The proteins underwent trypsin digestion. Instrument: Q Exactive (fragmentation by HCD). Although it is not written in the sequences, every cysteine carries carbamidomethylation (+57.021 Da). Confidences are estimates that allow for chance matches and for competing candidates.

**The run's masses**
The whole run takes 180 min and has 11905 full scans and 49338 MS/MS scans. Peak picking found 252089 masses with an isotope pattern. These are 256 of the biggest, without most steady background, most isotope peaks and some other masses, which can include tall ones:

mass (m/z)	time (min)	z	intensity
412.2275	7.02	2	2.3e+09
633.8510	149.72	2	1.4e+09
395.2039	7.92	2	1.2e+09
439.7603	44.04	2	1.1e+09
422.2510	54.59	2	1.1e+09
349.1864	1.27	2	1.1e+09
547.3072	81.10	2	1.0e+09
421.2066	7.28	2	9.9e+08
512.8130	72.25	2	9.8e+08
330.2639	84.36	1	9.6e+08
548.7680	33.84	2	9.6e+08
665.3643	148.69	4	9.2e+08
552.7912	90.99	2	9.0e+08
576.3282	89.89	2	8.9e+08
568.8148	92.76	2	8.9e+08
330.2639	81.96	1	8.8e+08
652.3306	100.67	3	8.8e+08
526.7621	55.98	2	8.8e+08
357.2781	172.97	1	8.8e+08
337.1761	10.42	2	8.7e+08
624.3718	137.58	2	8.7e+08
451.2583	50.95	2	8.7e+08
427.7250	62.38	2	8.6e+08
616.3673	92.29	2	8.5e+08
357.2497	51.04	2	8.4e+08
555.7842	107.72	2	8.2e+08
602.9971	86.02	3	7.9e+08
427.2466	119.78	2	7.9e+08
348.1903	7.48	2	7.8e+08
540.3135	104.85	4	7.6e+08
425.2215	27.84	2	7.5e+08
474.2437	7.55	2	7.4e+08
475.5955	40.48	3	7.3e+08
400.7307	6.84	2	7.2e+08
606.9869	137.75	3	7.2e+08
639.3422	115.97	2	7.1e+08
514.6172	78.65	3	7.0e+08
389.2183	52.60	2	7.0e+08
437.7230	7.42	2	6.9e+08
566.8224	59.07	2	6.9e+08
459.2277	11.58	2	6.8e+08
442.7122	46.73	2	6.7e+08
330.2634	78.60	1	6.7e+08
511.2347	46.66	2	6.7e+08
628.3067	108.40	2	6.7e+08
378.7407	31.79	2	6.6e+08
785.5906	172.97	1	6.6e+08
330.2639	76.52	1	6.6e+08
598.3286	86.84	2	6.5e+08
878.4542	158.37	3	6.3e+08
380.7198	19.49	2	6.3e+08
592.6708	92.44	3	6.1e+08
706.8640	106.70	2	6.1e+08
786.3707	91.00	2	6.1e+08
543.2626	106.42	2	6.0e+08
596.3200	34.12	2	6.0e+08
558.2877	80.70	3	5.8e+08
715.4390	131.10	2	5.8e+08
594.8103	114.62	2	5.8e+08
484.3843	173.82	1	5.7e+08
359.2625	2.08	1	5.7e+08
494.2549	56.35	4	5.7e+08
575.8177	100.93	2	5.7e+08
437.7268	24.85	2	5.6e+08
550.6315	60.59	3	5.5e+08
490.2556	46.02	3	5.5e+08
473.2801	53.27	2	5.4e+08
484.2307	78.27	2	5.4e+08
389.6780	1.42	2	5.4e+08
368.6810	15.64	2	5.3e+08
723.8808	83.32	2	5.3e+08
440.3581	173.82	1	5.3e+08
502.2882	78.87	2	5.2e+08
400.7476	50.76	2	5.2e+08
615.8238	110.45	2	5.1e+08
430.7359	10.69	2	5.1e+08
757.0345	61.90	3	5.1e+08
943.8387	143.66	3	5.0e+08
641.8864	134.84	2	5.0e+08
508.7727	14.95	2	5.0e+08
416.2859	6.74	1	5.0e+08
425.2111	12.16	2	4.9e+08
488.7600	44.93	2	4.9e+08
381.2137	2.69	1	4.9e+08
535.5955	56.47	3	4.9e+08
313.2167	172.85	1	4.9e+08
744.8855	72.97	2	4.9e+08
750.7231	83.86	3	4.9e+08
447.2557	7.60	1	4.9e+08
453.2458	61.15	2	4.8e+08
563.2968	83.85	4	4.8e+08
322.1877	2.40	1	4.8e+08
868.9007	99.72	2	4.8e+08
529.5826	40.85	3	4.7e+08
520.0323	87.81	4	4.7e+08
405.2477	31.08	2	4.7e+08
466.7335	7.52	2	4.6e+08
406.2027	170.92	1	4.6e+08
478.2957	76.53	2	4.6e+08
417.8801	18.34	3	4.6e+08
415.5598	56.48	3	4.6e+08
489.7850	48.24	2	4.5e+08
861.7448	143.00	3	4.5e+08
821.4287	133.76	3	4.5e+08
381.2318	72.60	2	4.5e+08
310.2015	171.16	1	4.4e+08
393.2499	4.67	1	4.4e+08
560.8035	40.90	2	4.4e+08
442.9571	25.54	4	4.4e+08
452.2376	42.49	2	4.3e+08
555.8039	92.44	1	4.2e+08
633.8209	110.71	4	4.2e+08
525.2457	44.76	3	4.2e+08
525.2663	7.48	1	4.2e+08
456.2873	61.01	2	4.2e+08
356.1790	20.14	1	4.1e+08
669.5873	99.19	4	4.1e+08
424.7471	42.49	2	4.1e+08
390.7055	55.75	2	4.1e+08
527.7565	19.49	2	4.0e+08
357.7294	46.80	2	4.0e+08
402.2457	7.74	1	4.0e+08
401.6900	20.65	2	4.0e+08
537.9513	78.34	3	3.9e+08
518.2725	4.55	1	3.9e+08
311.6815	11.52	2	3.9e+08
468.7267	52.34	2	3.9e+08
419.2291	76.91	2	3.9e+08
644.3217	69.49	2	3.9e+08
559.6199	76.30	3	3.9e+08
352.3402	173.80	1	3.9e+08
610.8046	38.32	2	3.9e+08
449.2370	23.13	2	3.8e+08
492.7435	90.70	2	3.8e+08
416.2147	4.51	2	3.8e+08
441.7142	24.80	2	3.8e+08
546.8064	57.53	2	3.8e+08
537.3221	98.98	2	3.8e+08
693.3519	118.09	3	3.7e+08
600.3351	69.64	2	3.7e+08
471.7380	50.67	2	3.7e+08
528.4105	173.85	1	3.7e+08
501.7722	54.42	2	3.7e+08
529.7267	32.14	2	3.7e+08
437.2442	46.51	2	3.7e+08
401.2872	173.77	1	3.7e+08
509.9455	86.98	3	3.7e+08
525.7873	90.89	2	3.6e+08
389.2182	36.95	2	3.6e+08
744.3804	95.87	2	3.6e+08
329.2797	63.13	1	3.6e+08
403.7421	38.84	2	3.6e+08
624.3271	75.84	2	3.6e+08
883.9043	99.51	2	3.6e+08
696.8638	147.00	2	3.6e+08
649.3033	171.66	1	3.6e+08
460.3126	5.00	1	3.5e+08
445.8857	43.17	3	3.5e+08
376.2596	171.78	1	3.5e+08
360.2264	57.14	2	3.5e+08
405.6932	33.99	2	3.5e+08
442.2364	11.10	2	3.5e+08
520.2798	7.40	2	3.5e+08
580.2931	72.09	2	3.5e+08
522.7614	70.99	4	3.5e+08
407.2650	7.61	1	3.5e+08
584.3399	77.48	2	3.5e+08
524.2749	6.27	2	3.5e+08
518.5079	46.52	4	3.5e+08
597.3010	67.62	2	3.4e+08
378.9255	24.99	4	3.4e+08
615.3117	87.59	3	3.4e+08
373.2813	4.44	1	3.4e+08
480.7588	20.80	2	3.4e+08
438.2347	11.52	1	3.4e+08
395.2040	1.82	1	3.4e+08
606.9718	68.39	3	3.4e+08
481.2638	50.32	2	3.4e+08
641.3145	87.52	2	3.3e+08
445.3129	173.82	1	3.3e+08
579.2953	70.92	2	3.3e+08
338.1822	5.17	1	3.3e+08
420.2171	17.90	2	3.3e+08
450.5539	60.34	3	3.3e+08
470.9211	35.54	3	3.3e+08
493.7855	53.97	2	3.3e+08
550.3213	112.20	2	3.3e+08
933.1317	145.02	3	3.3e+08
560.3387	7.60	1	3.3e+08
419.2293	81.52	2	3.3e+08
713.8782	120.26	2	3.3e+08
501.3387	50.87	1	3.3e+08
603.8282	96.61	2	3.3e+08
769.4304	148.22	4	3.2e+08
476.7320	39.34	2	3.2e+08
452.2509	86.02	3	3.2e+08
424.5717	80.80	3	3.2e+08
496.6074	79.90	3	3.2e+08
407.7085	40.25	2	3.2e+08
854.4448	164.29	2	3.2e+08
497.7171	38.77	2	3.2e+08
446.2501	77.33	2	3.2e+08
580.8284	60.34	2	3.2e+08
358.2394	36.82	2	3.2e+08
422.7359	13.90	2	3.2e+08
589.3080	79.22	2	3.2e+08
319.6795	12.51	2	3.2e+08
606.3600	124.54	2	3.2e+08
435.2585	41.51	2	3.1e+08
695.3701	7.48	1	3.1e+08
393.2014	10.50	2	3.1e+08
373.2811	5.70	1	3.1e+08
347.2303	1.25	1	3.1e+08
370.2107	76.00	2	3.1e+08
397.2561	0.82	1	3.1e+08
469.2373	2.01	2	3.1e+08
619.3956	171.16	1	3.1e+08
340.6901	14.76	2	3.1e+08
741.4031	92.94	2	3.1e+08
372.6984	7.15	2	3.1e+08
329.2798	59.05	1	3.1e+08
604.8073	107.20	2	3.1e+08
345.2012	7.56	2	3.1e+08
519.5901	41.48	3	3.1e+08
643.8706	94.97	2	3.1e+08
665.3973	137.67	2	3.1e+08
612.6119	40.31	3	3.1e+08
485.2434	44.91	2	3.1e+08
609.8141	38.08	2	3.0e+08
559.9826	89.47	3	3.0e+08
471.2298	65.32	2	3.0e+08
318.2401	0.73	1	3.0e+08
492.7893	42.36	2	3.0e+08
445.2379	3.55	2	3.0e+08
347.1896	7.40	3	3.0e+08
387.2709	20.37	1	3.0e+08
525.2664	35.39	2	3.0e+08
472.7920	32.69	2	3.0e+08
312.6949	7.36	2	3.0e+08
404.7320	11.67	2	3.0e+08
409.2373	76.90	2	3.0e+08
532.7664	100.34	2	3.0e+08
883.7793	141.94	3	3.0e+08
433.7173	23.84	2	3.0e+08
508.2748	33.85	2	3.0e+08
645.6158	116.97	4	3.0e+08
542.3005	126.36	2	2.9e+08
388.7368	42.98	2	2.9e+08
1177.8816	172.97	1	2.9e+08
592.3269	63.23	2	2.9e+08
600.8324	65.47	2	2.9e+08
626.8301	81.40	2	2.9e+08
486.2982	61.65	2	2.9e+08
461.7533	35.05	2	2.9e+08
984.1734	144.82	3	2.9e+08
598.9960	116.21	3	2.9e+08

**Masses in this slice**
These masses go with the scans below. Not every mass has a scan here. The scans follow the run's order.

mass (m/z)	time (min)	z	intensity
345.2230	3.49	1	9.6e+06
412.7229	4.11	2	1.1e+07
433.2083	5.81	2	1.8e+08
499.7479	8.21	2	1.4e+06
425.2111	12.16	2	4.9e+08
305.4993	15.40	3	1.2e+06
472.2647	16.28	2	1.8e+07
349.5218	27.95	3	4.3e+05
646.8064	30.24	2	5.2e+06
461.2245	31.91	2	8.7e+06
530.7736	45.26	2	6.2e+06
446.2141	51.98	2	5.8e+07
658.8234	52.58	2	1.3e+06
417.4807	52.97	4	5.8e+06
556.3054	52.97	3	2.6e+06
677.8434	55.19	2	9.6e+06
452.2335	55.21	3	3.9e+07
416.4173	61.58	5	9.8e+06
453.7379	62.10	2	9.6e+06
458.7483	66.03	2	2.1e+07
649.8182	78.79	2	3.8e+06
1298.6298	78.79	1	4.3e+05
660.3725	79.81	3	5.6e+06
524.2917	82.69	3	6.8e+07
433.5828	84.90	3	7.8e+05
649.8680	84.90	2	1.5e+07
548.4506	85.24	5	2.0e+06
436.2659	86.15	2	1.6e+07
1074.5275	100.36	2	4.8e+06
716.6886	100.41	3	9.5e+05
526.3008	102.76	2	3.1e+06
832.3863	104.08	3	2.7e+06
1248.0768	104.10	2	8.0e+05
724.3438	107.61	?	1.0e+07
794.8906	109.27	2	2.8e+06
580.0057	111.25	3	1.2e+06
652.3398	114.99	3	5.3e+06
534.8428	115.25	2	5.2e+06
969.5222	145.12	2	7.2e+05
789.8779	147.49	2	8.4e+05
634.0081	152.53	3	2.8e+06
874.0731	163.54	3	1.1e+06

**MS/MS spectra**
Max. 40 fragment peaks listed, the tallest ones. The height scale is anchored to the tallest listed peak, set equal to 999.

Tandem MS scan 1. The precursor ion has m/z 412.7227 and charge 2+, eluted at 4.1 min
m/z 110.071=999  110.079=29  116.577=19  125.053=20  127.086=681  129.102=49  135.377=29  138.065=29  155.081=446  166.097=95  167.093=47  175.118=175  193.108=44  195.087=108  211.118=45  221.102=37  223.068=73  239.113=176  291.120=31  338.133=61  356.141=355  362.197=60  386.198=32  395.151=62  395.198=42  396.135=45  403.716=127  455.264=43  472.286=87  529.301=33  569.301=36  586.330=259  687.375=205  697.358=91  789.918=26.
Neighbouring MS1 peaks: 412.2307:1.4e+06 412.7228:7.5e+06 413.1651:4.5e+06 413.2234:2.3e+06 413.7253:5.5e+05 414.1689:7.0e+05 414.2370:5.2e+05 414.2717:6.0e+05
Labelled peaks: 175.118 y1, 472.286 y4, 586.330 y5, 687.375 y6, 239.113 b2, 455.264 y4-17, 569.301 y5-17, 221.102 b2-18, 211.118 a2, 403.716 parent-18^2+, 110.071 immonium H
Candidate peptides:
1) HTNPTVR: 85%
2) something else: 15%

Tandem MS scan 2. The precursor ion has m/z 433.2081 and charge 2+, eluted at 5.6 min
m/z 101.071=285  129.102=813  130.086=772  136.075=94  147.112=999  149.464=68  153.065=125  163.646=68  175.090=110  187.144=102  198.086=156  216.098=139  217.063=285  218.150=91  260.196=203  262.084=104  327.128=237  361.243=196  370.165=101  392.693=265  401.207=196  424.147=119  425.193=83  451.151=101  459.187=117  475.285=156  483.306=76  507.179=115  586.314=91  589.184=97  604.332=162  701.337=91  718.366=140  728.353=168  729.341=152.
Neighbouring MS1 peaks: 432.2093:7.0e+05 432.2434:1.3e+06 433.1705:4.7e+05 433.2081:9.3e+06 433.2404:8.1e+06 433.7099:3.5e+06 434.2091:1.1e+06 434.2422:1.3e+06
Labelled peaks: 147.112 y1, 260.196 y2, 361.243 y3, 475.285 y4, 604.332 y5, 718.366 y6, 262.084 b2, 129.102 y1-18, 130.086 y1-17, 586.314 y5-18, 701.337 y6-17, 198.086 b2-64, 327.128 b3-64, 589.184 b5-17, 401.207 parent-64^2+, 216.098 internal NT
Candidate peptides:
1) M(+15.99)NENTIK: 99%

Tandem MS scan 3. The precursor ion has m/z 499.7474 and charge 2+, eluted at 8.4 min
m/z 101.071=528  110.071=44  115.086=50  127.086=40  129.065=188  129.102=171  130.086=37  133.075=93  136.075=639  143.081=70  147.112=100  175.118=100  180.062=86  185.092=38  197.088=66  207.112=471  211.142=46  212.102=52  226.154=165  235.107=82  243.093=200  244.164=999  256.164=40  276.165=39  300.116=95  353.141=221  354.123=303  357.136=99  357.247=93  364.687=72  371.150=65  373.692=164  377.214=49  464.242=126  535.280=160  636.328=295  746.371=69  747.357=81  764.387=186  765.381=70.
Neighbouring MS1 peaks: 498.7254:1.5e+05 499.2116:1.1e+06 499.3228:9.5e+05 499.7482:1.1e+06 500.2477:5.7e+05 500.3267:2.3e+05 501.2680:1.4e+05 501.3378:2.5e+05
Labelled peaks: 175.118 y1, 276.165 y2, 377.214 y3, 464.242 y4, 535.280 y5, 636.328 y6, 764.387 y7, 235.107 b2, 746.371 y7-18, 747.357 y7-17, 373.692 y7-18^2+, 207.112 a2, 101.071 immonium Q, 136.075 immonium Y
Candidate peptides:
1) AYQTASTTR: 99%

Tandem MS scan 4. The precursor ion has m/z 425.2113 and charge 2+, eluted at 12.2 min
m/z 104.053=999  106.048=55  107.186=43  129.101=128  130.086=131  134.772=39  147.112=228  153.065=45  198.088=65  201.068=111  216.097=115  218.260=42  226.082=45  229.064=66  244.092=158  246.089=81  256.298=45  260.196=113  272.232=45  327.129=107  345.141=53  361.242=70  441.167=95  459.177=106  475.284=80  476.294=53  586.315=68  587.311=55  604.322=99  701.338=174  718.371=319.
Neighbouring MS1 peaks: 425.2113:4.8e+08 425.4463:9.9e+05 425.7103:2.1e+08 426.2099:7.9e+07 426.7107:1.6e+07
Compared with scan 2, this peptide measures about 15.99 Da lighter. The peaks in common include that scan's y1, y2, y3, y4, y5 and y6. Moved by the same mass: that scan's b2 to 246.089.
Labelled peaks: 147.112 y1, 260.196 y2, 361.242 y3, 475.284 y4, 604.322 y5, 718.371 y6, 246.089 b2, 129.101 y1-18, 130.086 y1-17, 586.315 y5-18, 701.338 y6-17, 229.064 b2-17, 198.088 internal NT-18, 216.097 internal NT, 226.082 internal NE-18, 244.092 internal NE, 327.129 internal ENT-18, 345.141 internal ENT, 459.177 internal NENT, 104.053 immonium M
Candidate peptides:
1) MNENTIK: 99%

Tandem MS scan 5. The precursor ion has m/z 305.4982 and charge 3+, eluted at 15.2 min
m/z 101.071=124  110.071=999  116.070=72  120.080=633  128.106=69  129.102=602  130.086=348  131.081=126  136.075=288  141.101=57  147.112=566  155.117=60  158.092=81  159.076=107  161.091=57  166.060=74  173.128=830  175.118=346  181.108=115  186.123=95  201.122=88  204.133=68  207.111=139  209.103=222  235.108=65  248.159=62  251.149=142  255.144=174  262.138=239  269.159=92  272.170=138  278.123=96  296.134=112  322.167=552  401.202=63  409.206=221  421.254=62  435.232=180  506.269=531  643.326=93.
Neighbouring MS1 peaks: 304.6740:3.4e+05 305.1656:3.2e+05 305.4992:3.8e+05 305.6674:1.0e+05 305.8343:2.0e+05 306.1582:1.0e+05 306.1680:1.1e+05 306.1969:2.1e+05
Labelled peaks: 175.118 y1, 272.170 y2, 435.232 y3, 506.269 y4, 401.202 y7^2+, 201.122 b2, 158.092 y1-17, 255.144 y2-17, 173.128 a2, 131.081 internal SA-28, 159.076 internal SA, 181.108 internal AH-28, 207.111 internal AY-28, 209.103 internal AH, 235.108 internal AY, 278.123 internal SAH-18, 296.134 internal SAH, 110.071 immonium H, 136.075 immonium Y
Candidate peptides:
1) LSAHAYPR: 99%

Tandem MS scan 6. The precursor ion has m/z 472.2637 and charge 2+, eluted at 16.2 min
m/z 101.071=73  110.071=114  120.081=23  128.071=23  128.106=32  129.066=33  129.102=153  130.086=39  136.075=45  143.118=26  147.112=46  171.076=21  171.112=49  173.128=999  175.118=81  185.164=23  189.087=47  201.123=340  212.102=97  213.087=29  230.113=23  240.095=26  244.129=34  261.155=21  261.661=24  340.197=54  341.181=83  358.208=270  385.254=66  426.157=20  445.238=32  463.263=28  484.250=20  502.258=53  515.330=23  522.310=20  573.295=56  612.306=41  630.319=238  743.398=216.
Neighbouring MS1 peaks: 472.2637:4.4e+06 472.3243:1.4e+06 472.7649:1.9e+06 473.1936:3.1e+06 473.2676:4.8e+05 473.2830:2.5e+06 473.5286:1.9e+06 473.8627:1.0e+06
Labelled peaks: 147.112 y1, 261.155 y2, 358.208 y3, 445.238 y4, 502.258 y5, 573.295 y6, 630.319 y7, 743.398 y8, 201.123 b2, 129.102 y1-18, 130.086 y1-17, 244.129 y2-17, 340.197 y3-18, 341.181 y3-17, 484.250 y5-18, 612.306 y7-18, 173.128 a2, 101.071 internal GA-28, 129.066 internal GA, 143.118 internal IG-28, 171.112 internal IG, 212.102 internal PN
Candidate peptides:
1) TVIGAGSPNK: 99%

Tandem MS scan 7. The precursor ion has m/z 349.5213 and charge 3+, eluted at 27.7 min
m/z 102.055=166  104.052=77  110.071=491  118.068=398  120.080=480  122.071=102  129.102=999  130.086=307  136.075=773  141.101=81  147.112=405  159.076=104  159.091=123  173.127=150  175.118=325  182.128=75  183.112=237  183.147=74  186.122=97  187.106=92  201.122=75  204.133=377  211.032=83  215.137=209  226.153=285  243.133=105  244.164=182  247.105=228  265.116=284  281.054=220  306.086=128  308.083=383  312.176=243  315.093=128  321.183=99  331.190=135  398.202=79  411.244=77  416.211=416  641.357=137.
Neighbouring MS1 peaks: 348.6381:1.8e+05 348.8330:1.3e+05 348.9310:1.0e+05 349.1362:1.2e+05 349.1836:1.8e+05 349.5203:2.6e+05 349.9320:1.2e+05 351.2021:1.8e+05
Labelled peaks: 147.112 y1, 204.133 y2, 416.211 y4, 641.357 y6, 321.183 y6^2+, 243.133 b2, 129.102 y1-18, 130.086 y1-17, 186.122 y2-18, 187.106 y2-17, 398.202 y4-18, 312.176 y6-18^2+, 215.137 a2, 102.055 immonium E, 136.075 immonium Y
Candidate peptides:
1) IEYPKPDGK: 99%

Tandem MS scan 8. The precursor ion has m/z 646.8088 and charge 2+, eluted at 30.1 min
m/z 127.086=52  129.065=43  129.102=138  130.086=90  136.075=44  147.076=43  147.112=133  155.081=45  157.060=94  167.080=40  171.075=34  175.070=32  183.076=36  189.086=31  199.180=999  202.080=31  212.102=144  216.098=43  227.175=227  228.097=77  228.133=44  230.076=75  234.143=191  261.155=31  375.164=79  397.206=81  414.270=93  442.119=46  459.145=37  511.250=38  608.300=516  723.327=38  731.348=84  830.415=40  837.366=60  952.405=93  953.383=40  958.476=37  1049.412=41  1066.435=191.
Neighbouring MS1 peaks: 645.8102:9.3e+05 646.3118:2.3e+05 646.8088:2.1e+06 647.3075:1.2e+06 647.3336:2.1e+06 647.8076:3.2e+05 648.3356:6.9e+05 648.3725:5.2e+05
Labelled peaks: 147.112 y1, 234.143 y2, 397.206 y3, 511.250 y4, 608.300 y5, 723.327 y6, 837.366 y7, 1066.435 y9, 227.175 b2, 129.102 y1-18, 130.086 y1-17, 1049.412 y9-17, 199.180 a2, 202.080 internal ND-28, 212.102 internal PN, 228.133 internal IN, 230.076 internal ND, 375.164 internal PNY, 459.145 internal NDND, 136.075 immonium Y
Candidate peptides:
1) LINDNDPNYSK: 99%

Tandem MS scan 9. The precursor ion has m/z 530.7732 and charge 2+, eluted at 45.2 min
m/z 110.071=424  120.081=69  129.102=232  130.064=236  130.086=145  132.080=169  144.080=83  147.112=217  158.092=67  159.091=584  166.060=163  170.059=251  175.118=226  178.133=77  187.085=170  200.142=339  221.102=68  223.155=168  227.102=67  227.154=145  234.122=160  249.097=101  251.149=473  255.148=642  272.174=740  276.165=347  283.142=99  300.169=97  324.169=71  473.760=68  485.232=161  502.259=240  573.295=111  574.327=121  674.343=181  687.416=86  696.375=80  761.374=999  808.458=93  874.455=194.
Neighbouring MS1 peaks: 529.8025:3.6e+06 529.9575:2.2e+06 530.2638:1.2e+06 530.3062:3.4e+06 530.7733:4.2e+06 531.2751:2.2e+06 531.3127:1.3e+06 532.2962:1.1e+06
Labelled peaks: 175.118 y1, 276.165 y2, 502.259 y4, 573.295 y5, 674.343 y6, 761.374 y7, 874.455 y8, 300.169 b2, 158.092 y1-17, 485.232 y4-17, 272.174 a2, 227.102 internal PE, 159.091 immonium W
Candidate peptides:
1) WLSTAPETR: 99%

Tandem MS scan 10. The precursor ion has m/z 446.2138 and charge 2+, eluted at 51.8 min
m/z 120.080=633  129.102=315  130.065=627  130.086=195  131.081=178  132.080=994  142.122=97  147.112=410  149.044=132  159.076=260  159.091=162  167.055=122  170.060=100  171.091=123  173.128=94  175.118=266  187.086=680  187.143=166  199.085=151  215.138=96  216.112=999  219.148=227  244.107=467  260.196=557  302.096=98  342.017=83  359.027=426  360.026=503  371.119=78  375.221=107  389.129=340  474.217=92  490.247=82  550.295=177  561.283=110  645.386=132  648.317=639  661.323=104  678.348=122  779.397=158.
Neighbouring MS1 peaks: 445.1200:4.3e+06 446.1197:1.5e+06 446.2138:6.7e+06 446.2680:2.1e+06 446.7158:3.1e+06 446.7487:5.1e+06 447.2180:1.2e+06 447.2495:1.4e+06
Labelled peaks: 147.112 y1, 260.196 y2, 375.221 y3, 490.247 y4, 648.317 y6, 244.107 b2, 129.102 y1-18, 130.086 y1-17, 216.112 a2, 389.129 internal ASDD, 159.091 immonium W
Candidate peptides:
1) WGASDDIK: 99%

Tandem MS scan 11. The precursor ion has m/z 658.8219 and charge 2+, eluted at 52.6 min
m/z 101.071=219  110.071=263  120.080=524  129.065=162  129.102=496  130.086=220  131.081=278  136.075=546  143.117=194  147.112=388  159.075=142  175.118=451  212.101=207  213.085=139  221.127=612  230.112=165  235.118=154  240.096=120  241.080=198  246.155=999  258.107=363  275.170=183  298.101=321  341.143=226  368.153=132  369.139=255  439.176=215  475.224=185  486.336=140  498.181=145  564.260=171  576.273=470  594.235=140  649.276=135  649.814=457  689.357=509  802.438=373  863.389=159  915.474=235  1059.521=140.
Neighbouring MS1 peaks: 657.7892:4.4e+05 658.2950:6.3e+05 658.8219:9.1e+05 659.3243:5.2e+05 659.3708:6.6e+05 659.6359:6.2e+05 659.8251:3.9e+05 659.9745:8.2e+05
Labelled peaks: 175.118 y1, 246.155 y2, 475.224 y5, 576.273 y6, 689.357 y7, 802.438 y8, 258.107 b2, 240.096 b2-18, 241.080 b2-17, 298.101 b3-17, 368.153 b4-18, 369.139 b4-17, 498.181 b5-17, 101.071 a1, 230.112 a2, 649.814 parent-18^2+, 129.065 internal GA, 131.081 internal TG-28, 159.075 internal TG
Candidate peptides:
1) QEGAELLTGGN(+0.98)AR: 98%

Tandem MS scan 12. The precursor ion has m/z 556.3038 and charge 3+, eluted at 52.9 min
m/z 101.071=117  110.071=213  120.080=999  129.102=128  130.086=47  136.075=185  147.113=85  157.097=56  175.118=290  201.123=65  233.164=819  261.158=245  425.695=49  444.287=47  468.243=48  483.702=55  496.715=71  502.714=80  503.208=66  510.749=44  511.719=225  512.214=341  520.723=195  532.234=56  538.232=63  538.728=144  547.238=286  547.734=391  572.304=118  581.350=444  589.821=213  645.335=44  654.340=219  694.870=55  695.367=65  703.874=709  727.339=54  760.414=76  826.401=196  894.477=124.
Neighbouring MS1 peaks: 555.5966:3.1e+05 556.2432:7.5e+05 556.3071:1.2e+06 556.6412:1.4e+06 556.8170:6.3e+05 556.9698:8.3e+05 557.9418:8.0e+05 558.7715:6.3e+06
Labelled peaks: 175.118 y1, 444.287 y4, 581.350 y5, 894.477 y8, 589.821 y10^2+, 654.340 y11^2+, 703.874 y12^2+, 760.414 y13^2+, 261.158 b2, 645.335 y11-18^2+, 694.870 y12-18^2+, 695.367 y12-17^2+, 233.164 a2, 101.071 immonium Q, 110.071 immonium H, 120.080 immonium F
Candidate peptides:
1) FIVEQRPTDHGLVR: 99%

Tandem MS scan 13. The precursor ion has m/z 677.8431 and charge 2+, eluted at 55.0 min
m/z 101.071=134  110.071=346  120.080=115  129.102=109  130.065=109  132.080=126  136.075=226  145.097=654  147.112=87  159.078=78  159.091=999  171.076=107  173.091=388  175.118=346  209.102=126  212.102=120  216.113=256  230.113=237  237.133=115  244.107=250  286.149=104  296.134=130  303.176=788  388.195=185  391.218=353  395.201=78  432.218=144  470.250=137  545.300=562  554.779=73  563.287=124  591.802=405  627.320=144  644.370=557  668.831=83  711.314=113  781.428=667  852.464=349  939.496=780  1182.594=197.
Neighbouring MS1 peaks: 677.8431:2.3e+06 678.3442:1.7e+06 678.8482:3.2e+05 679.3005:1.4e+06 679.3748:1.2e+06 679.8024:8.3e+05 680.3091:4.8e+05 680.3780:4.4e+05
Labelled peaks: 175.118 y1, 303.176 y2, 432.218 y3, 545.300 y4, 644.370 y5, 781.428 y6, 391.218 y6^2+, 852.464 y7, 939.496 y8, 470.250 y8^2+, 563.287 y9^2+, 1182.594 y10, 591.802 y10^2+, 627.320 y11^2+, 173.091 b2, 230.113 b3, 711.314 b7, 286.149 y2-17, 554.779 y9-17^2+, 212.102 b3-18, 145.097 a2, 209.102 internal AH, 216.113 internal GW-28, 237.133 internal HV, 244.107 internal GW, 296.134 internal SAH, 395.201 internal SAHV, 101.071 immonium Q, 110.071 immonium H, 159.091 immonium W
Candidate peptides:
1) TAGWSAHVLEQR: 85%
2) TAGWSAHVIEQR: 15%
Mass alone cannot separate the I and L versions.

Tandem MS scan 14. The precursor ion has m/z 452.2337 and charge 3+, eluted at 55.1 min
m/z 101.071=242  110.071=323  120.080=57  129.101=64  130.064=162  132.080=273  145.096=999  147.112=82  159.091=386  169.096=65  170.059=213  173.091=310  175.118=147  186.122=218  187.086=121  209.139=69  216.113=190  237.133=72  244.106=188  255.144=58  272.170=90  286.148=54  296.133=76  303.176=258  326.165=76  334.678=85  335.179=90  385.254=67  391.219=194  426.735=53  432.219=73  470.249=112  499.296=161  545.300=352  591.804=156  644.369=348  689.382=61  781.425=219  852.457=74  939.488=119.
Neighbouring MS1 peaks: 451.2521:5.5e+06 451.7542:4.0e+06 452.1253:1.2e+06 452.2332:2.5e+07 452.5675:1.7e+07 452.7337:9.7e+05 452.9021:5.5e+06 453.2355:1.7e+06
Same neutral mass as scan 13, at another charge and at about the same time. Recurring here: that scan's y4, y5, y6, y6^2+, y7, y8, y8^2+ and y10^2+.
Labelled peaks: 175.118 y1, 303.176 y2, 432.219 y3, 545.300 y4, 644.369 y5, 781.425 y6, 391.219 y6^2+, 852.457 y7, 426.735 y7^2+, 939.488 y8, 470.249 y8^2+, 591.804 y10^2+, 173.091 b2, 286.148 y2-17, 145.096 a2, 209.139 internal HV-28, 216.113 internal GW-28, 237.133 internal HV, 244.106 internal GW, 296.133 internal SAH, 101.071 immonium Q, 110.071 immonium H, 159.091 immonium W
Candidate peptides:
1) TAGWSAHVLEQR: 85%
2) TAGWSAHVIEQR: 15%
Mass alone cannot separate the I and L versions.

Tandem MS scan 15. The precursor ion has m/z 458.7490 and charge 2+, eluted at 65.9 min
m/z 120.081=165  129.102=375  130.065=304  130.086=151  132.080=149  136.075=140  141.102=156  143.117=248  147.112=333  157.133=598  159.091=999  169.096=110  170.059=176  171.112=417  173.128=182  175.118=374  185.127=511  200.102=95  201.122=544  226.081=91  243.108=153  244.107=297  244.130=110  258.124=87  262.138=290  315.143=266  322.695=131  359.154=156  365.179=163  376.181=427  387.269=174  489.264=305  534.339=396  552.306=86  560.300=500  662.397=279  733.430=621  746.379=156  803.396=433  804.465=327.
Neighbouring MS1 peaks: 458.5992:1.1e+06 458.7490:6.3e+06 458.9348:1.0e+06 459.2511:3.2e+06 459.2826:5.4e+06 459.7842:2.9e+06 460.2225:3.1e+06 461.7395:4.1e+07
Labelled peaks: 147.112 y1, 262.138 y2, 376.181 y3, 489.264 y4, 560.300 y5, 746.379 y6, 803.396 y7, 171.112 b2, 129.102 y1-18, 130.086 y1-17, 244.130 y2-18, 359.154 y3-17, 365.179 y6-17^2+, 143.117 a2, 157.133 internal AL-28, 185.127 internal AL, 244.107 internal GW, 258.124 internal WA, 315.143 internal GWA, 159.091 immonium W
Candidate peptides:
1) IGWALNDK: 99%

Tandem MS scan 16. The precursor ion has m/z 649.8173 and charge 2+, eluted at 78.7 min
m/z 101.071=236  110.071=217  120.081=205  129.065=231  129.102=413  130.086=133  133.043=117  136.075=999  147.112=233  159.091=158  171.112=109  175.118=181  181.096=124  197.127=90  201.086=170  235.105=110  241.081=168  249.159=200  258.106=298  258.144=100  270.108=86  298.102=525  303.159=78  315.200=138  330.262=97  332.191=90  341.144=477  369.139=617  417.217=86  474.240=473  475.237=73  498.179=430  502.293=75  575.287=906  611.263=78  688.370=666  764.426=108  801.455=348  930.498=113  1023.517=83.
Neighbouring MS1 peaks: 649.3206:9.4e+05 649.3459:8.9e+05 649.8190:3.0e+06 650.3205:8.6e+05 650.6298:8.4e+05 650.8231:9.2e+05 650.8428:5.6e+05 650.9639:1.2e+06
Labelled peaks: 175.118 y1, 417.217 y4, 474.240 y5, 575.287 y6, 688.370 y7, 801.455 y8, 930.498 y9, 241.081 b2, 298.102 b3, 369.139 b4, 498.179 b5, 611.263 b6, 270.108 a3, 341.144 a4, 129.065 internal GA, 201.086 internal AE, 258.106 internal EGA, 101.071 immonium Q
Candidate peptides:
1) (-17.03)-QEGAELLTGGNAR: 99%

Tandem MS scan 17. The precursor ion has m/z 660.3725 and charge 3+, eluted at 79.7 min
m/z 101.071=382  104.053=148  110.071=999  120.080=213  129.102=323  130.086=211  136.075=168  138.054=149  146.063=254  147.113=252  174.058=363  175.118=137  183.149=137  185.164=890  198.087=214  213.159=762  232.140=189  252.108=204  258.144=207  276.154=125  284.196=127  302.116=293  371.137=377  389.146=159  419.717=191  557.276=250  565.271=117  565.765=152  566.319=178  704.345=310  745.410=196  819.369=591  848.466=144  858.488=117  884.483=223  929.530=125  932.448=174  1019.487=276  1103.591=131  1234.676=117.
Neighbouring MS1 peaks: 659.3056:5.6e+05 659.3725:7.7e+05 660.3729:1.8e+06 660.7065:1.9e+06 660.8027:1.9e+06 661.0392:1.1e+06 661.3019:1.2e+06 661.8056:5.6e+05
Labelled peaks: 147.113 y1, 276.154 y2, 745.410 y7, 858.488 y8, 929.530 y9, 1234.676 y12, 848.466 y16^2+, 213.159 b2, 284.196 b3, 129.102 y1-18, 130.086 y1-17, 258.144 y2-18, 185.164 a2, 252.108 internal HN, 110.071 immonium H
Candidate peptides:
1) VLAPLHNPAHALGIEAVEK: 90%

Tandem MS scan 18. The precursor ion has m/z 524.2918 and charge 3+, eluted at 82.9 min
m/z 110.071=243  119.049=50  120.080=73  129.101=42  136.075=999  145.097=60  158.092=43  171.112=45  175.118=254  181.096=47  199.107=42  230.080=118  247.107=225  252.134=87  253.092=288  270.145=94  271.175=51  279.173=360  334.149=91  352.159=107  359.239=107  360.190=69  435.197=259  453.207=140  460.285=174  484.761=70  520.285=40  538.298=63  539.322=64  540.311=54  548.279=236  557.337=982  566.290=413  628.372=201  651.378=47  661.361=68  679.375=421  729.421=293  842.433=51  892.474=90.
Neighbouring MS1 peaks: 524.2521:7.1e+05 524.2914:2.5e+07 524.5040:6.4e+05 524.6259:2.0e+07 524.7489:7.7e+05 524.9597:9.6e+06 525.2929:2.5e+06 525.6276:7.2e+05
Labelled peaks: 175.118 y1, 359.239 y3, 460.285 y4, 557.337 y5, 279.173 y5^2+, 628.372 y6, 729.421 y7, 892.474 y8, 253.092 b2, 352.159 b3, 453.207 b4, 566.290 b5, 679.375 b6, 842.433 b7, 158.092 y1-17, 271.175 y2-17, 539.322 y5-18, 540.311 y5-17, 651.378 y12-17^2+, 334.149 b3-18, 435.197 b4-18, 548.279 b5-18, 661.361 b6-18, 538.298 a5, 171.112 internal PT-28, 181.096 internal PT-18, 199.107 internal PT, 252.134 internal TAP-18, 270.145 internal TAP, 110.071 immonium H, 136.075 immonium Y
Candidate peptides:
1) HDVTILYTAPTAIR: 99%

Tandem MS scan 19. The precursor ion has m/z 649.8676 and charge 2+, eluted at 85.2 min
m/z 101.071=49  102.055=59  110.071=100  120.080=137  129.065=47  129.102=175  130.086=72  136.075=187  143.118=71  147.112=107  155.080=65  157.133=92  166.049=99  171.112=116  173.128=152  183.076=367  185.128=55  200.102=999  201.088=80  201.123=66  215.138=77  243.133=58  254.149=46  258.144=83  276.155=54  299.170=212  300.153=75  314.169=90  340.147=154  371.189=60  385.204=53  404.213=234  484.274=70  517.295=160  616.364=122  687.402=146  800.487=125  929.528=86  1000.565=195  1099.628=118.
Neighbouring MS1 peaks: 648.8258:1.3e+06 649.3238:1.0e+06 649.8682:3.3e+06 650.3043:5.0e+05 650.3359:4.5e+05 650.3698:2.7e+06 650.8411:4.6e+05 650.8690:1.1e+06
Labelled peaks: 147.112 y1, 276.155 y2, 404.213 y4, 517.295 y5, 616.364 y6, 687.402 y7, 800.487 y8, 929.528 y9, 1000.565 y10, 1099.628 y11, 200.102 b2, 299.170 b3, 129.102 y1-18, 130.086 y1-17, 258.144 y2-18, 183.076 b2-17, 129.065 internal GA, 143.118 internal VA-28, 157.133 internal LA-28, 171.112 internal VA, 185.128 internal LA, 201.088 internal AE, 215.138 internal EL-28, 243.133 internal EL, 300.153 internal VAE, 314.169 internal AEL, 371.189 internal LGAE, 385.204 internal AELA, 101.071 immonium Q, 102.055 immonium E
Candidate peptides:
1) AQVAELAVLGAEK: 99%

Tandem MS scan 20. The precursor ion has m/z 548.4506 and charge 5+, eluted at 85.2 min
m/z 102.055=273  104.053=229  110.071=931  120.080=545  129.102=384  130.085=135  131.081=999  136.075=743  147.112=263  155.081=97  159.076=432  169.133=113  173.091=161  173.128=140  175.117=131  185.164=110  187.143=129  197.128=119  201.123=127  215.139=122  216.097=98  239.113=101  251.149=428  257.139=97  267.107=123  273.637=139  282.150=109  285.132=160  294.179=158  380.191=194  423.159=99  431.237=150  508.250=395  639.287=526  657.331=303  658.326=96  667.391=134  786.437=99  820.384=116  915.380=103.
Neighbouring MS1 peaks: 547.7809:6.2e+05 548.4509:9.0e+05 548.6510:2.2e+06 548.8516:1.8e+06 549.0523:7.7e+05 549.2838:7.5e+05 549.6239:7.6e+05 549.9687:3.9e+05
Labelled peaks: 147.112 y1, 294.179 y2, 431.237 y3, 657.331 y5, 251.149 b2, 380.191 b3, 508.250 b4, 639.287 b5, 129.102 y1-18, 130.085 y1-17, 131.081 internal SA-28, 159.076 internal SA, 173.128 internal IS-28, 201.123 internal IS, 239.113 internal HT, 257.139 internal FH-28, 267.107 internal HE, 285.132 internal FH, 102.055 immonium E, 104.053 immonium M, 110.071 immonium H, 120.080 immonium F, 136.075 immonium Y
Candidate peptides:
1) LHEQMISAEDSFHTYEYPEHFK: 90%

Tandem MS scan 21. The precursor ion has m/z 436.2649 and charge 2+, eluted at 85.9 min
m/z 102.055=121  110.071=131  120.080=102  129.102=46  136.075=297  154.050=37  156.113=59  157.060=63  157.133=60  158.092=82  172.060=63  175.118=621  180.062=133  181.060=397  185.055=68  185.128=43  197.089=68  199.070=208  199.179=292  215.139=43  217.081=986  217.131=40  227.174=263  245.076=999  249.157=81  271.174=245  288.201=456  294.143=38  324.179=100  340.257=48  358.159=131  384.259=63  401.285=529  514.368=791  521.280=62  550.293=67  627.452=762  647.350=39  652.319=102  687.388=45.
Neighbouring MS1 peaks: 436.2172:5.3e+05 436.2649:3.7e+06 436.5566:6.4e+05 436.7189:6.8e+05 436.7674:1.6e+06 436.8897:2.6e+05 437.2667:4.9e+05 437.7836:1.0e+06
Labelled peaks: 175.118 y1, 288.201 y2, 401.285 y3, 514.368 y4, 627.452 y5, 245.076 b2, 358.159 b3, 158.092 y1-17, 271.174 y2-17, 384.259 y3-17, 217.081 a2, 199.179 internal LL-28, 227.174 internal LL, 340.257 internal LLI, 102.055 immonium E
Candidate peptides:
1) DELLIIR: 99%

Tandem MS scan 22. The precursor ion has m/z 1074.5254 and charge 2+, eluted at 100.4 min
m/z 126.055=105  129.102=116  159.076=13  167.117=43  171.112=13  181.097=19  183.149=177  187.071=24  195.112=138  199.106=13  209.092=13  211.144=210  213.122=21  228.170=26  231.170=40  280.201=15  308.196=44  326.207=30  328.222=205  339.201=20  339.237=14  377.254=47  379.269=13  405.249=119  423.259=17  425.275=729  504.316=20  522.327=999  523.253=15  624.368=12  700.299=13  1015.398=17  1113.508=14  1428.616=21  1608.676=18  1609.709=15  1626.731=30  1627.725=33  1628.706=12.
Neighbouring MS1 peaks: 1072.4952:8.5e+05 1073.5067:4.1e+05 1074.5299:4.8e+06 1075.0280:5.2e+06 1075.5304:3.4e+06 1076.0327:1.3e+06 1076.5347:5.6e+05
Labelled peaks: 231.170 y2, 328.222 y3, 425.275 y4, 522.327 y5, 187.071 b2, 624.368 b6, 1113.508 b10, 1428.616 b13, 1626.731 b15, 1609.709 b15-17, 159.076 a2, 167.117 internal PP-28, 171.112 internal PT-28, 181.097 internal PT-18, 183.149 internal PI-28, 195.112 internal PP, 199.106 internal PT, 211.144 internal PI, 228.170 internal VK, 308.196 internal PPI, 339.201 internal PIQ, 339.237 internal KPI, 405.249 internal PPPI, 700.299 internal PIQMDD, 1627.725 b15 M+1
Candidate peptides:
1) GEVKPIQMDDGEEPTPPPIV: 90%

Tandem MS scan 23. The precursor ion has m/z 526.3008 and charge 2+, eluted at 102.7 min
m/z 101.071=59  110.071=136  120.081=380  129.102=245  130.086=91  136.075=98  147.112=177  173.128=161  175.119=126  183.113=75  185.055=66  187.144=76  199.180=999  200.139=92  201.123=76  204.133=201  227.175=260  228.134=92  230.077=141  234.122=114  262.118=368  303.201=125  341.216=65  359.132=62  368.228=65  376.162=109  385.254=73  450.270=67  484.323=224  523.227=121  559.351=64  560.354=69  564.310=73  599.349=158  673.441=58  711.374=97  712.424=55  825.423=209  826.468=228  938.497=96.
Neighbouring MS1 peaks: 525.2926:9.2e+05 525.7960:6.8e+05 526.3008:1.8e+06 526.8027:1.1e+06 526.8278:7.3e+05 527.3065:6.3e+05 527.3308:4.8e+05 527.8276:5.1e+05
Labelled peaks: 147.112 y1, 204.133 y2, 303.201 y3, 450.270 y4, 564.310 y5, 711.374 y6, 825.423 y7, 938.497 y8, 227.175 b2, 341.216 b3, 129.102 y1-18, 130.086 y1-17, 199.180 a2, 200.139 internal LN-28, 228.134 internal LN, 234.122 internal NF-28, 262.118 internal NF, 376.162 internal NFN, 523.227 internal NFNF, 120.081 immonium F
Candidate peptides:
1) ILNFNFVGK: 99%

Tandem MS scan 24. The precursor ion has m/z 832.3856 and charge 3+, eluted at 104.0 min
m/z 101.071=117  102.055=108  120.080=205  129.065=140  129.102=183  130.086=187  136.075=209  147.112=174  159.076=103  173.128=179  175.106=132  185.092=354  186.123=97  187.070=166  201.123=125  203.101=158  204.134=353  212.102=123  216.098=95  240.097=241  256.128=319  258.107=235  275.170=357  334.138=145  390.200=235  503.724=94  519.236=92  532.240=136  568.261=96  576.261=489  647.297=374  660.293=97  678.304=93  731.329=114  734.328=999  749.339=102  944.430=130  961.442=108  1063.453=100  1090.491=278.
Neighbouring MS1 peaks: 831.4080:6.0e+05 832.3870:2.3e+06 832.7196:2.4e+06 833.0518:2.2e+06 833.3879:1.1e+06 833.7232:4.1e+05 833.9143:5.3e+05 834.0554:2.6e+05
Labelled peaks: 147.112 y1, 204.134 y2, 275.170 y3, 390.200 y4, 519.236 y5, 576.261 y6, 647.297 y7, 734.328 y8, 961.442 y10, 1090.491 y11, 203.101 b2, 678.304 b7, 749.339 b8, 1063.453 b12, 129.102 y1-18, 130.086 y1-17, 186.123 y2-18, 944.430 y10-17, 185.092 b2-18, 256.128 b3-18, 660.293 b7-18, 731.329 b8-18, 175.106 a2, 129.065 internal GA, 159.076 internal AS, 173.128 internal SI-28, 187.070 internal DA, 201.123 internal SI, 216.098 internal SAG, 240.097 internal EQ-18, 258.107 internal EQ, 334.138 internal AFD, 101.071 immonium Q, 102.055 immonium E, 120.080 immonium F
Candidate peptides:
1) TTAFDAAAAEGGAASIEQVSAGEDAGK: 99%

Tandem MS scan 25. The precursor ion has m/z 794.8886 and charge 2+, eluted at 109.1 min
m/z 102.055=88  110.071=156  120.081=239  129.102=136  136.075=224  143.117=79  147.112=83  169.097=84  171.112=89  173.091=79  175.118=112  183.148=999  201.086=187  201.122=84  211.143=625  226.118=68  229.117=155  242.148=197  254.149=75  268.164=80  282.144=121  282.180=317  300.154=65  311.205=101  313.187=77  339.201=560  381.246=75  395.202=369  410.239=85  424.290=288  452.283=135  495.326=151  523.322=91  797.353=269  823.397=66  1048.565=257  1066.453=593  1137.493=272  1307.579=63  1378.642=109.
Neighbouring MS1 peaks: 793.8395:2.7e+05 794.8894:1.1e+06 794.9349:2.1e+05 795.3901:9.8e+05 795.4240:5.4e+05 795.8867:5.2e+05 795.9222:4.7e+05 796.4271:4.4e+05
Labelled peaks: 175.118 y1, 395.202 y3, 797.353 y6, 1066.453 y9, 1137.493 y10, 1378.642 y13, 211.143 b2, 282.180 b3, 339.201 b4, 452.283 b5, 523.322 b6, 183.148 a2, 311.205 a4, 424.290 a5, 495.326 a6, 143.117 internal GI-28, 169.097 internal AP, 171.112 internal GI, 226.118 internal APG, 242.148 internal LAG, 313.187 internal AGIA, 136.075 immonium Y
Candidate peptides:
1) PLAGIAPGDWTDYGR: 99%

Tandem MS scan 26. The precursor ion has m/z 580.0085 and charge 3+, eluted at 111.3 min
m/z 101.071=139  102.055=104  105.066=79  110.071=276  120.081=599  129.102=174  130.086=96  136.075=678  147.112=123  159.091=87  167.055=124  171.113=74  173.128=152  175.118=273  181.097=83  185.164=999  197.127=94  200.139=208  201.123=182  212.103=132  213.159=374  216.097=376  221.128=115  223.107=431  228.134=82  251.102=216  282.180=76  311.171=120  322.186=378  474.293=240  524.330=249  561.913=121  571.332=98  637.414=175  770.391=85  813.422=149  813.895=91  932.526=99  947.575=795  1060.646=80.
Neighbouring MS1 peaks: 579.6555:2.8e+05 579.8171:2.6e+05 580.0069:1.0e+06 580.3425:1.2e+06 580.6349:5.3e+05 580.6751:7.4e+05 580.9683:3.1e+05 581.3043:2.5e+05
Labelled peaks: 175.118 y1, 524.330 y4, 637.414 y5, 947.575 y8, 474.293 y8^2+, 213.159 b2, 282.180 b3-18, 185.164 a2, 173.128 internal LS-28, 201.123 internal LS, 212.103 internal PN, 216.097 internal SQ, 223.107 internal SY-28, 251.102 internal SY, 311.171 internal PNV, 101.071 immonium Q, 110.071 immonium H, 136.075 immonium Y
Candidate peptides:
1) VLSYSQLPNVIHVIR: 90%

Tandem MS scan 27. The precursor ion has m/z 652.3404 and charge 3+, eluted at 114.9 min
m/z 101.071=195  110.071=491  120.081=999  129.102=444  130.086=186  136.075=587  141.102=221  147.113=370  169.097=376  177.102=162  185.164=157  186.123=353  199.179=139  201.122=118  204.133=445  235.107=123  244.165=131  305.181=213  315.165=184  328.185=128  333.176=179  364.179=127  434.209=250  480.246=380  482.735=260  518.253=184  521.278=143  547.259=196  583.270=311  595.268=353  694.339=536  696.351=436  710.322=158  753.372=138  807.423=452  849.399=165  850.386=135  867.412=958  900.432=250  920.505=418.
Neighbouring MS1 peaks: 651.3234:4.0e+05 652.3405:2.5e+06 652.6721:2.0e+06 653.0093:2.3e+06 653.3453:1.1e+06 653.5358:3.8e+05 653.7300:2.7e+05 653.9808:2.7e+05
Labelled peaks: 147.113 y1, 204.133 y2, 333.176 y3, 480.246 y4, 595.268 y5, 694.339 y6, 807.423 y7, 920.505 y8, 521.278 b5, 753.372 b7, 867.412 b8, 434.209 b8^2+, 482.735 b9^2+, 518.253 b10^2+, 129.102 y1-18, 130.086 y1-17, 315.165 y3-18, 849.399 b8-18, 850.386 b8-17, 186.123 a2, 141.102 internal PA-28, 169.097 internal PA, 328.185 internal LVD, 110.071 immonium H, 120.081 immonium F
Candidate peptides:
1) NVGHLMTNPAILVDFEGK: 99%

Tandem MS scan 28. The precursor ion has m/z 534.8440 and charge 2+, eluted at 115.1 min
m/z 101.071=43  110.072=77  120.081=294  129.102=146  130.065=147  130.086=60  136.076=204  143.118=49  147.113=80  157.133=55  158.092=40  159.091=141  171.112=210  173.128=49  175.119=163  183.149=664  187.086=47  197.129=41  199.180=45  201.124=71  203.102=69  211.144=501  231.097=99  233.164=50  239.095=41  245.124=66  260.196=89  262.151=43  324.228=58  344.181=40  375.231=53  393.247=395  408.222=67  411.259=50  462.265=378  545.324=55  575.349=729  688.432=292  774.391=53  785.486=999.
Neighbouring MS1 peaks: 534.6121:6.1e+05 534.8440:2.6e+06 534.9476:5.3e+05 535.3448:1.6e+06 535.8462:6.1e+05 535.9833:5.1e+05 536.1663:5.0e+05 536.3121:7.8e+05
Labelled peaks: 175.119 y1, 262.151 y2, 375.231 y3, 462.265 y4, 575.349 y5, 688.432 y6, 785.486 y7, 393.247 y7^2+, 171.112 b2, 158.092 y1-17, 245.124 y2-17, 143.118 a2, 173.128 internal IS-28, 183.149 internal IP-28, 201.124 internal IS, 211.144 internal IP, 324.228 internal IPL, 411.259 internal PLIS
Candidate peptides:
1) LGIPLISISR: 99%

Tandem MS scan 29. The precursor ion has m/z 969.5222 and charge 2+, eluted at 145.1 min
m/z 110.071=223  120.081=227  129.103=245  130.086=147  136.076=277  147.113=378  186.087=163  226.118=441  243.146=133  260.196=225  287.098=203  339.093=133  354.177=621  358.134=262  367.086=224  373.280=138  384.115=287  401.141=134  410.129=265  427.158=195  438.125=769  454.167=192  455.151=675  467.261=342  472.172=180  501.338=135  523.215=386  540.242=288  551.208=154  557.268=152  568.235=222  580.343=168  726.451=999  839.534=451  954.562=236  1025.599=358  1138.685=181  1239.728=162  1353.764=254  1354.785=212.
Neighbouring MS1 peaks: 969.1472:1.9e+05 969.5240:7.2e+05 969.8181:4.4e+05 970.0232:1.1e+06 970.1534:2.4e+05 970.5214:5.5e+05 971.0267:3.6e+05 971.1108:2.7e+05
Labelled peaks: 147.113 y1, 260.196 y2, 373.280 y3, 501.338 y4, 726.451 y6, 839.534 y7, 954.562 y8, 1025.599 y9, 1138.685 y10, 1239.728 y11, 1353.764 y12, 287.098 b3, 401.141 b4, 129.103 y1-18, 130.086 y1-17, 384.115 b4-17, 454.167 b5-18, 455.151 b5-17, 568.235 b6-17, 186.087 internal NA, 226.118 internal PQ, 354.177 internal PQQ, 358.134 internal N(+0.98)GNA, 467.261 internal LPQQ, 580.343 internal PQQLI
Candidate peptides:
1) NN(+0.98)GNAINTLADLPQQLIK: 95%

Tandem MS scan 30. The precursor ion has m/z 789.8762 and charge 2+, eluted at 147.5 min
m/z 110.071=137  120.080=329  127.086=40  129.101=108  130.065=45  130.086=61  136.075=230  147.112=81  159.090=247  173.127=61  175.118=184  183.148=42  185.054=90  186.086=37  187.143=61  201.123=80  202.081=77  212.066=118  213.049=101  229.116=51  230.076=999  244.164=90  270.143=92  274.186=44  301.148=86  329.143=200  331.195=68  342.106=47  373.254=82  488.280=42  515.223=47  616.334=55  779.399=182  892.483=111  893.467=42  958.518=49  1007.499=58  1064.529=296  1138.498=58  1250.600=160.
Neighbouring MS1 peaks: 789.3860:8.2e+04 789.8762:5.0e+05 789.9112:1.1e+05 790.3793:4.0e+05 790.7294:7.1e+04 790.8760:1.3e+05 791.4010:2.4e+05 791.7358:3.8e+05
Labelled peaks: 175.118 y1, 274.186 y2, 373.254 y3, 488.280 y4, 616.334 y5, 779.399 y6, 892.483 y7, 1064.529 y9, 1250.600 y10, 230.076 b2, 329.143 b3, 515.223 b4, 212.066 b2-18, 213.049 b2-17, 202.081 a2, 301.148 a3, 201.123 internal DI-28, 229.116 internal DI, 136.075 immonium Y, 159.090 immonium W
Candidate peptides:
1) DNVWGDIYQDVVR: 99%

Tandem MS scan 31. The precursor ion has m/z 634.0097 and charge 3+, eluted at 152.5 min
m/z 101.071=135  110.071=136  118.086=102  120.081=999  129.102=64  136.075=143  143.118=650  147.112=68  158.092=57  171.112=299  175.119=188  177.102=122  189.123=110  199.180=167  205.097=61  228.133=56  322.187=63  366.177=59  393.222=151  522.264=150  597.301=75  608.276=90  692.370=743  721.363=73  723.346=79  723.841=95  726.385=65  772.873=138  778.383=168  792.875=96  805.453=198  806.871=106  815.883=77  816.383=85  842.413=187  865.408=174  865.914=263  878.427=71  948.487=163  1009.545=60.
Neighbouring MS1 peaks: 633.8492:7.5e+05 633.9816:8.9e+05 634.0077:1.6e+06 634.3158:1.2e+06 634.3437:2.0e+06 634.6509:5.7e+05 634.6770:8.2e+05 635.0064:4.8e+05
Labelled peaks: 175.119 y1, 322.187 y2, 393.222 y3, 522.264 y4, 692.370 y6, 805.453 y7, 1009.545 y9, 366.177 b3, 608.276 b5, 721.363 b6, 778.383 b7, 948.487 b9, 158.092 y1-17, 143.118 internal LG-28, 171.112 internal LG, 177.102 internal GF-28, 205.097 internal GF, 228.133 internal NL, 101.071 immonium Q, 110.071 immonium H, 120.081 immonium F
Candidate peptides:
1) DLHQNLGLGFLGLEAFR: 99%

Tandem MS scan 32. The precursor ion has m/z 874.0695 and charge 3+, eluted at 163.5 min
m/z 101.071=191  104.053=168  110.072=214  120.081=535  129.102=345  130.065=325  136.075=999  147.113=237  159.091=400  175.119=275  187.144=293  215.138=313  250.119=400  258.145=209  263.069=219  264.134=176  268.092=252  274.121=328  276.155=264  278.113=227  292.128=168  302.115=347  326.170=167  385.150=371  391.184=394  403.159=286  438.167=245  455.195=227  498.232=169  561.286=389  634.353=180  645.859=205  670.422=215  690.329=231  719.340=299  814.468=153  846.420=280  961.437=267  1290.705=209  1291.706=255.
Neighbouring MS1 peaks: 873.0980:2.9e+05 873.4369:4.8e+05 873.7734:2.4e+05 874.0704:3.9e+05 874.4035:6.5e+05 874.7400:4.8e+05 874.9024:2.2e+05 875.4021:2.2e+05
Labelled peaks: 147.113 y1, 276.155 y2, 391.184 y3, 561.286 y5, 690.329 y6, 846.420 y8, 961.437 y9, 292.128 b2, 455.195 b3, 129.102 y1-18, 258.145 y2-18, 274.121 b2-18, 438.167 b3-17, 101.071 a1, 264.134 a2, 187.144 internal LT-28, 215.138 internal LT, 104.053 immonium M, 136.075 immonium Y
Candidate peptides:
1) QYYLLTTQAM(+15.99)MDAIDGVEGIDEK: 45%
2) QYYLLTTQAMM(+15.99)DAIDGVEGIDEK: 40%
These differ only in where the modification sits.

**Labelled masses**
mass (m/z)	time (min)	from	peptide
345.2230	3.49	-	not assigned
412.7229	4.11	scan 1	HTNPTVR
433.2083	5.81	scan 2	M(+15.99)NENTIK
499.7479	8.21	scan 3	AYQTASTTR
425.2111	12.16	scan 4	MNENTIK
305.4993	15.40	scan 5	LSAHAYPR
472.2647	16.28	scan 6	TVIGAGSPNK
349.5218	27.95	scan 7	IEYPKPDGK
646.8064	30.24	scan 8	LINDNDPNYSK
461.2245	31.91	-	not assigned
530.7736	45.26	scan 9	WLSTAPETR
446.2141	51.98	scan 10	WGASDDIK
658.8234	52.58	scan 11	QEGAELLTGGN(+0.98)AR
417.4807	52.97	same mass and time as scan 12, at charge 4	FIVEQRPTDHGLVR
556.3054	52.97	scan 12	FIVEQRPTDHGLVR
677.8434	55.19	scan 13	TAGWSAHVLEQR
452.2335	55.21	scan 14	TAGWSAHVLEQR
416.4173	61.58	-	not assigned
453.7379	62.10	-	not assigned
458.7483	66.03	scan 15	IGWALNDK
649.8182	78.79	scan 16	(-17.03)-QEGAELLTGGNAR
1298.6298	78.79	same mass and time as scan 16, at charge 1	(-17.03)-QEGAELLTGGNAR
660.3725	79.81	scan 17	VLAPLHNPAHALGIEAVEK
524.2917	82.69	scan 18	HDVTILYTAPTAIR
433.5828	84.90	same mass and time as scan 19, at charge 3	AQVAELAVLGAEK
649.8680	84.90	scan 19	AQVAELAVLGAEK
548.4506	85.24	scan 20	LHEQMISAEDSFHTYEYPEHFK
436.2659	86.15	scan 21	DELLIIR
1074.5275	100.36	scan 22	GEVKPIQMDDGEEPTPPPIV
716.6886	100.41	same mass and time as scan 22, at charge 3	GEVKPIQMDDGEEPTPPPIV
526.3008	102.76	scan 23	ILNFNFVGK
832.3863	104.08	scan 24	TTAFDAAAAEGGAASIEQVSAGEDAGK
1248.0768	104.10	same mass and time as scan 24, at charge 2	TTAFDAAAAEGGAASIEQVSAGEDAGK
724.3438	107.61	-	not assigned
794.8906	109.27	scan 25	PLAGIAPGDWTDYGR
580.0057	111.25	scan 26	VLSYSQLPNVIHVIR
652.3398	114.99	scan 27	NVGHLMTNPAILVDFEGK
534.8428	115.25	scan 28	LGIPLISISR
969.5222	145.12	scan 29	NN(+0.98)GNAINTLADLPQQLIK
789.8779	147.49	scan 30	DNVWGDIYQDVVR
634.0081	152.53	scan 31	DLHQNLGLGFLGLEAFR
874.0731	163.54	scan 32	QYYLLTTQAM(+15.99)MDAIDGVEGIDEK (site uncertain)